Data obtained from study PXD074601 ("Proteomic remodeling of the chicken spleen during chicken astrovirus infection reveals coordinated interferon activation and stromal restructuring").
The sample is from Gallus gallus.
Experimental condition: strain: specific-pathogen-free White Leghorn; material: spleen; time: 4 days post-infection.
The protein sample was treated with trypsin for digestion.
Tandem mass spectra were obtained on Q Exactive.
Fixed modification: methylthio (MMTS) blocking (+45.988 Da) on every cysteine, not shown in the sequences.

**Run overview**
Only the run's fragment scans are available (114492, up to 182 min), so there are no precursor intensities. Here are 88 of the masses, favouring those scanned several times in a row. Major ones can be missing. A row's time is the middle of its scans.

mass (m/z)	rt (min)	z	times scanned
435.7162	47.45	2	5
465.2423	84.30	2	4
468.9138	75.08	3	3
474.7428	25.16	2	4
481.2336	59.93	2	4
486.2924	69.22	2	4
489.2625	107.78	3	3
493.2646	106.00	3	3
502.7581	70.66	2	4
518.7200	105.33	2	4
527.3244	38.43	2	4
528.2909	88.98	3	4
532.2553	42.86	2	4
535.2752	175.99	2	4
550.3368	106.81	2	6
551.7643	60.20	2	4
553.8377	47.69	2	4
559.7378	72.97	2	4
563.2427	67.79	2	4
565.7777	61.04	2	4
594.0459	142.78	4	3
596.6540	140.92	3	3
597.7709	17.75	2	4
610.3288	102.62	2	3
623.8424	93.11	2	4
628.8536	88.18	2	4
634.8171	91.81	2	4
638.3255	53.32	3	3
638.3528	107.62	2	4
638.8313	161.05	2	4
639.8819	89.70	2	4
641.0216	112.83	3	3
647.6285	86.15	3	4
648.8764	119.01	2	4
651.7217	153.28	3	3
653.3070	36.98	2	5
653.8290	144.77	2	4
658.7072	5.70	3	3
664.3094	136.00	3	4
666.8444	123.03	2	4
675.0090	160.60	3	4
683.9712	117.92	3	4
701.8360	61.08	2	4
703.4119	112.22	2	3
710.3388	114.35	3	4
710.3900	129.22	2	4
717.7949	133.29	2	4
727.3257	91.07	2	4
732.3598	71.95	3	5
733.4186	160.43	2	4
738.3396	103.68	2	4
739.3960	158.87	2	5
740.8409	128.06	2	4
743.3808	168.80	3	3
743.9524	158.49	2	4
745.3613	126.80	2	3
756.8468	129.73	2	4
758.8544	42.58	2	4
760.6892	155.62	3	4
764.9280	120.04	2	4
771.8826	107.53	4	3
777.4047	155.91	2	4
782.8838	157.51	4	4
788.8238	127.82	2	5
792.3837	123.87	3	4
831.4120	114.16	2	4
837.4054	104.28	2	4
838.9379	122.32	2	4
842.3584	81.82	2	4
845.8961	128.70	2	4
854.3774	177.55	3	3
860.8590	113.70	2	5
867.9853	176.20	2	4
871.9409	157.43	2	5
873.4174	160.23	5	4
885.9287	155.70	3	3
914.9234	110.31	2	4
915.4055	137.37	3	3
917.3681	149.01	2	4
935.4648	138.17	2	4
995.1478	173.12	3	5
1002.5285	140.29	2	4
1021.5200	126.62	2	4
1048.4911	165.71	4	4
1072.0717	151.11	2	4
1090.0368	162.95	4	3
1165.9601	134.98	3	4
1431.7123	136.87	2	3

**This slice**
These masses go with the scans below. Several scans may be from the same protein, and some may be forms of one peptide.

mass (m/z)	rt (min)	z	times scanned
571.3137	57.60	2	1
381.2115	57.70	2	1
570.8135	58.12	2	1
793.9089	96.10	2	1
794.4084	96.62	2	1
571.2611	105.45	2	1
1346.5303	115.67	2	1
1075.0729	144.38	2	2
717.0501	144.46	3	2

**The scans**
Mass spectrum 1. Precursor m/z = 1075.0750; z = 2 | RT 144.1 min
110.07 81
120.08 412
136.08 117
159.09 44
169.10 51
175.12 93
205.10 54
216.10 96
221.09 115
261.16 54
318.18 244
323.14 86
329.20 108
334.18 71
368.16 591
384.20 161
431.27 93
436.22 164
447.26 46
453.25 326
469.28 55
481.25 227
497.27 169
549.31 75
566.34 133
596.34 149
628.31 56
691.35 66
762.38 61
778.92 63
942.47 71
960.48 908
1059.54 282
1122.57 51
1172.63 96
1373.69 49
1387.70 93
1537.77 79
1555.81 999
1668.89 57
Peaks accounted for: y14 at 1555.81; y8 at 960.48; b3 at 368.16; immonium F at 120.08; a4 at 453.25; y9 at 1059.54; int(GFL) at 318.18; b4 at 481.25; int(PASQI) at 497.27; int(PASQIV) at 596.34; immonium Y at 136.08; b2 at 221.09; y10 at 1172.63; int(SQ) at 216.10; int(GFLL) at 431.27; y8-H2O at 942.47; y5 at 691.35; y6 at 762.38; y15 at 1668.89; int(FL) at 261.16; int(GF) at 205.10; immonium W at 159.09
Top candidate: YGFLLPASQIVPTAQETWK
ID confidence: 99%
Protein: Carboxypeptidase A1 (CPA1, F6UZI0)

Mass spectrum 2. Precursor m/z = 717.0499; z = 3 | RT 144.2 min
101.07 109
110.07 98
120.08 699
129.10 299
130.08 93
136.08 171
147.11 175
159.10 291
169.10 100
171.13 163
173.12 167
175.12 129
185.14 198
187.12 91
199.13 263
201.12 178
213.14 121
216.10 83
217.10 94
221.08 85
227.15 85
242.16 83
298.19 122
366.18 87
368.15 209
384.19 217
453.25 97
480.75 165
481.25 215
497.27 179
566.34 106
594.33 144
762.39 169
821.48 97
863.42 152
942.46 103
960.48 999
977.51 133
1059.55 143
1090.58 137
Same neutral mass as scan 1, at another charge and at about the same time. The peaks in common include scan 1's b4, y6, y8 and y9.
Peaks accounted for: y8 at 960.48; immonium F at 120.08; int(PASQ) at 384.19; b4 at 481.25; int(PASQI) at 497.27; y1 at 147.11; immonium Y at 136.08; y6 at 762.39; y8 2+ at 480.75; y7 at 863.42; b5 at 594.33; y9 at 1059.55; b10 at 1090.58; b9 at 977.51; immonium Q at 101.07; a5 at 566.34; y8-H2O at 942.46; a4 at 453.25; int(SQ) at 216.10
Top candidate: YGFLLPASQIVPTAQETWK
ID confidence: 90%
Protein: Carboxypeptidase A1 (CPA1, F6UZI0)

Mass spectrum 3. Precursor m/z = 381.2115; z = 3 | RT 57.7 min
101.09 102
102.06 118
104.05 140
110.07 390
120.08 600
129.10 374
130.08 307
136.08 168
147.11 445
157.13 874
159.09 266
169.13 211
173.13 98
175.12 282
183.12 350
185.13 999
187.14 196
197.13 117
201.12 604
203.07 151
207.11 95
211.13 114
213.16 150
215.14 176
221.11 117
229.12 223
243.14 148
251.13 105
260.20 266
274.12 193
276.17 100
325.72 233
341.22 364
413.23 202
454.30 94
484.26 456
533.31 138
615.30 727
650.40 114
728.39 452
Peaks accounted for: b2 at 185.13; a2 at 157.13; y5 at 615.30; int(EV-CO) at 201.12; y4 at 484.26; y6 at 728.39; immonium H at 110.07; y1 at 175.12; int(EV) at 229.12; y3 at 413.23; int(VI) at 213.16; immonium M at 104.05; immonium E at 102.06; y2 at 276.17
Top candidate: ALEVIMAHTR with an M+1 precursor
ID confidence: 99%
Protein: Carboxypeptidase A1 (CPA1, F6UZI0)

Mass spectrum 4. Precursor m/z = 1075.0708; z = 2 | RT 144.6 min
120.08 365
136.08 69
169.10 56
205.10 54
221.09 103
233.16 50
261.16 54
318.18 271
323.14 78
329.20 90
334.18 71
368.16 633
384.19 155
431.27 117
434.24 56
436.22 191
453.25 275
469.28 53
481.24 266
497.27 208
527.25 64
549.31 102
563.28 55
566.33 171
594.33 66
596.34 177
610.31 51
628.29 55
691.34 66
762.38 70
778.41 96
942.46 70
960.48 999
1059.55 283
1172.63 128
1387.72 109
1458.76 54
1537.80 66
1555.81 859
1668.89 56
The same neutral mass as scan 2, in a different charge state and at about the same time. The peaks in common include scan 2's b4, b5, y6, y8 and y9.
Peaks accounted for: y8 at 960.48; y14 at 1555.81; b3 at 368.16; immonium F at 120.08; y9 at 1059.55; a4 at 453.25; int(GFL) at 318.18; b4 at 481.24; int(PASQI) at 497.27; int(PASQIV) at 596.34; a5 at 566.33; int(PASQ) at 384.19; y10 at 1172.63; int(GFLL) at 431.27; y12 at 1387.72; b2 at 221.09; y14 2+ at 778.41; y8-H2O at 942.46; y6 at 762.38; immonium Y at 136.08; y14-H2O at 1537.80; b5 at 594.33; y5 at 691.34; int(PTAQE) at 527.25; int(PA) at 169.10; y3 at 434.24; y15 at 1668.89; y4 at 563.28; int(PTAQET) at 628.29; int(GF) at 205.10; y13 at 1458.76
Top candidate: YGFLLPASQIVPTAQETWK
ID confidence: 99%
Protein: Carboxypeptidase A1 (CPA1, F6UZI0)

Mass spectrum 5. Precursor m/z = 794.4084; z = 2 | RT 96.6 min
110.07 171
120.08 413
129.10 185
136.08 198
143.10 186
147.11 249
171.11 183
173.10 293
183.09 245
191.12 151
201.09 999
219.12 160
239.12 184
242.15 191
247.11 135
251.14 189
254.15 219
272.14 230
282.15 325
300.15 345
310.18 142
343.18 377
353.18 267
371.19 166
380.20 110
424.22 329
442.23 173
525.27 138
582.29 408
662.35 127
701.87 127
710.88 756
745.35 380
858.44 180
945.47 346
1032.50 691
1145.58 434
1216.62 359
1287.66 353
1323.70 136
Peaks accounted for: y9 at 1032.50; y10 at 1145.58; y5 at 582.29; y6 at 745.35; y11 at 1216.62; y12 at 1287.66; y8 at 945.47; b3 at 300.15; y3 at 424.22; b3-H2O at 282.15; b4-H2O at 353.18; y1 at 147.11; immonium Y at 136.08; int(AVA) at 242.15; y1-H2O at 129.10; int(AV) at 171.11; y7 at 858.44; b5 at 442.23; b4 at 371.19; y4 at 525.27
Top candidate: EAVAALSSLYGTNYK with an M+1 precursor
ID confidence: 99%
Protein: Carboxypeptidase A1 (CPA1, F6UZI0)

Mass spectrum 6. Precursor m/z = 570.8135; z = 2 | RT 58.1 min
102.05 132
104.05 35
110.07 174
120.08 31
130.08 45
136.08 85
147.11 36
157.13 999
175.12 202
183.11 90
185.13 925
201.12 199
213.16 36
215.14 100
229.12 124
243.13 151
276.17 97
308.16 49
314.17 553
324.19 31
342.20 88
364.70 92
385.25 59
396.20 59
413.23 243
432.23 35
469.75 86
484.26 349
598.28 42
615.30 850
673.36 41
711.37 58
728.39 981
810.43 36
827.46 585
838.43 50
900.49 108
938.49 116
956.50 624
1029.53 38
Peaks accounted for: a2 at 157.13; b2 at 185.13; y5 at 615.30; y8 at 956.50; y7 at 827.46; b3 at 314.17; y4 at 484.26; y1 at 175.12; int(EV-CO) at 201.12; immonium H at 110.07; int(LE) at 243.13; immonium E at 102.05; int(EV) at 229.12; y8-H2O at 938.49; int(LE-CO) at 215.14; y2 at 276.17; y6 2+ at 364.70; int(LEV) at 342.20; y8-H2O 2+ at 469.75; y3-NH3 at 396.20; y5 2+ at 308.16; y5-NH3 at 598.28; int(VI) at 213.16; y7-NH3 at 810.43; immonium M at 104.05; int(LEV-H2O) at 324.19
Top candidate: ALEVIMAHTR
ID confidence: 99%
Protein: Carboxypeptidase A1 (CPA1, F6UZI0)

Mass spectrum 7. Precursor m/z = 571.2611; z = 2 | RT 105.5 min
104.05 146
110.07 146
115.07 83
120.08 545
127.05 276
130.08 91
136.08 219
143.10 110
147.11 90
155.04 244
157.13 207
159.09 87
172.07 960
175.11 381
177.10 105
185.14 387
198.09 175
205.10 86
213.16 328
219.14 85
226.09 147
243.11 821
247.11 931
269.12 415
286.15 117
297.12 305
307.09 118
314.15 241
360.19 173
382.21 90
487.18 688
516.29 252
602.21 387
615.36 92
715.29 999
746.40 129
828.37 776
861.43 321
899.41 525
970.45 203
Peaks accounted for: y5 at 715.29; b2 at 172.07; b3 at 243.11; y6 at 828.37; y3 at 487.18; y7 at 899.41; y4 at 602.21; b4-NH3 at 297.12; b2-NH3 at 155.04; b4 at 314.15; immonium Y at 136.08; y8 at 970.45; y2-NH3 at 307.09; a4 at 286.15
Top candidate: GNAAILDYCR
ID confidence: 99%
Protein: ER membrane protein complex subunit 6 (EMC6, A0A8V1AF33)

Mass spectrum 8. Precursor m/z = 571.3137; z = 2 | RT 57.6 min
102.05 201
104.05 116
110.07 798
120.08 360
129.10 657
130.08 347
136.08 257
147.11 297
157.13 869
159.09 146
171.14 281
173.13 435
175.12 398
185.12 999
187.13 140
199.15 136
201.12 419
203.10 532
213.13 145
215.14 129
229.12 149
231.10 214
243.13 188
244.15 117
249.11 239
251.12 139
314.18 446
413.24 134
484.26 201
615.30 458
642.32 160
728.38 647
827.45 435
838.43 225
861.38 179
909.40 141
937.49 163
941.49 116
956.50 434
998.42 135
Peaks accounted for: b2 at 185.12; immonium H at 110.07; y6 at 728.38; y5 at 615.30; y7 at 827.45; y8 at 956.50; y1 at 175.12; y4 at 484.26; immonium E at 102.05; b4 at 413.24; immonium M at 104.05
Top candidate: ALEVIMAHTR with an M+1 precursor
ID confidence: 99%
Protein: Carboxypeptidase A1 (CPA1, F6UZI0)

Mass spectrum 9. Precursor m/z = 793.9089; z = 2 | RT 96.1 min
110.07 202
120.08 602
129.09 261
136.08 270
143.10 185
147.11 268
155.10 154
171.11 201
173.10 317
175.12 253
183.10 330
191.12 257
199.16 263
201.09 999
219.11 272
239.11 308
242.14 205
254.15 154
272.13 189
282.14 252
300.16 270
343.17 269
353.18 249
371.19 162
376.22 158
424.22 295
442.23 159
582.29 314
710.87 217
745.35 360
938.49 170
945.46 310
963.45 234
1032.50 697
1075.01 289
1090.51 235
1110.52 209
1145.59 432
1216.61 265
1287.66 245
Peaks accounted for: y9 at 1032.50; y10 at 1145.59; y6 at 745.35; y5 at 582.29; y8 at 945.46; y3 at 424.22; immonium Y at 136.08; b3 at 300.16; y1 at 147.11; y11 at 1216.61; b3-H2O at 282.14; b4-H2O at 353.18; y12 at 1287.66; b4 at 371.19; b5 at 442.23
Top candidate: EAVAALSSLYGTNYK
ID confidence: 99%
Protein: Carboxypeptidase A1 (CPA1, F6UZI0)

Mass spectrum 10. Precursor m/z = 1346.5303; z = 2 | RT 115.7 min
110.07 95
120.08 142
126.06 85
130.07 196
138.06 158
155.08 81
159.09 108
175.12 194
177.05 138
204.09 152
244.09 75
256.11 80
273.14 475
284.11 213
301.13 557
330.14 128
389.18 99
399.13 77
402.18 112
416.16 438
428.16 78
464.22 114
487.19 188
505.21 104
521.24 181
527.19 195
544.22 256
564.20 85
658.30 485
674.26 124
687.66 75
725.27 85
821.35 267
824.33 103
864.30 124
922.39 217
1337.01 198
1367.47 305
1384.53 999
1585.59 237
Peaks accounted for: y12 at 1384.53; b2 at 301.13; y6 at 658.30; a2 at 273.14; b3 at 416.16; y7 at 821.35; b5 at 544.22; y14 at 1585.59; y8 at 922.39; b5-NH3 at 527.19; b4 at 487.19; y5 at 521.24; immonium F at 120.08; b6-NH3 at 674.26; y4 at 464.22; int(TYH) at 402.18; immonium W at 159.09; int(GPYA) at 389.18; immonium H at 110.07; int(GP) at 155.08; b3-NH3 at 399.13; int(DAG) at 244.09
Top candidate: NWDAGFGGSGASSNPCSETYHGPYAN
ID confidence: 90%
Protein: Carboxypeptidase A1 (CPA1, F6UZI0)

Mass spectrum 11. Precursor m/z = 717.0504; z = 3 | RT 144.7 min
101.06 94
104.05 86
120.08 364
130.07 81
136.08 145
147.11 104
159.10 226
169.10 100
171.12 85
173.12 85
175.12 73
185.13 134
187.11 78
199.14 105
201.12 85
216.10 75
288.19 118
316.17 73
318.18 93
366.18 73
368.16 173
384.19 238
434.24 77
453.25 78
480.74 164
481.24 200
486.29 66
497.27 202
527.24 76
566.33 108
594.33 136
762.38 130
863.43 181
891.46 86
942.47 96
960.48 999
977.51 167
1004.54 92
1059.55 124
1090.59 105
Same precursor as scan 2. Shared peaks include that scan's b9, b10, y1, y6, y7, y8, y8 2+ and y9.
Peaks accounted for: y8 at 960.48; immonium F at 120.08; int(PASQ) at 384.19; b4 at 481.24; y7 at 863.43; b3 at 368.16; b9 at 977.51; y8 2+ at 480.74; immonium Y at 136.08; b5 at 594.33; y6 at 762.38; y9 at 1059.55; b10 at 1090.59; y1 at 147.11; y8-H2O at 942.47; int(GFL) at 318.18; a4 at 453.25; y3 at 434.24; int(PTAQE) at 527.24; int(SQ) at 216.10; y2-NH3 at 316.17
Top candidate: YGFLLPASQIVPTAQETWK
ID confidence: 99%
Protein: Carboxypeptidase A1 (CPA1, F6UZI0)

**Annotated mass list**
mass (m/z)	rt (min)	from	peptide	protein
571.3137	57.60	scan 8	ALEVIMAHTR with an M+1 precursor	CPA1
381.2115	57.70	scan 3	ALEVIMAHTR with an M+1 precursor	CPA1
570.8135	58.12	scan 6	ALEVIMAHTR	CPA1
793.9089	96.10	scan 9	EAVAALSSLYGTNYK	CPA1
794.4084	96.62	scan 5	EAVAALSSLYGTNYK with an M+1 precursor	CPA1
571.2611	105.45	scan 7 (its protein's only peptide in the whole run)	GNAAILDYCR	EMC6 (rests on one peptide)
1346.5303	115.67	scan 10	NWDAGFGGSGASSNPCSETYHGPYAN	CPA1
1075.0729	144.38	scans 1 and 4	YGFLLPASQIVPTAQETWK	CPA1
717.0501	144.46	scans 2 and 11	YGFLLPASQIVPTAQETWK	CPA1

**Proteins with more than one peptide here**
- Scans 1, 2, 3, 4, 5, 6, 8, 9, 10 and 11: 4 peptides of Carboxypeptidase A1 (CPA1, F6UZI0). These scans cover residues 272-297, 351-365 and 403-431 of its 435 residues.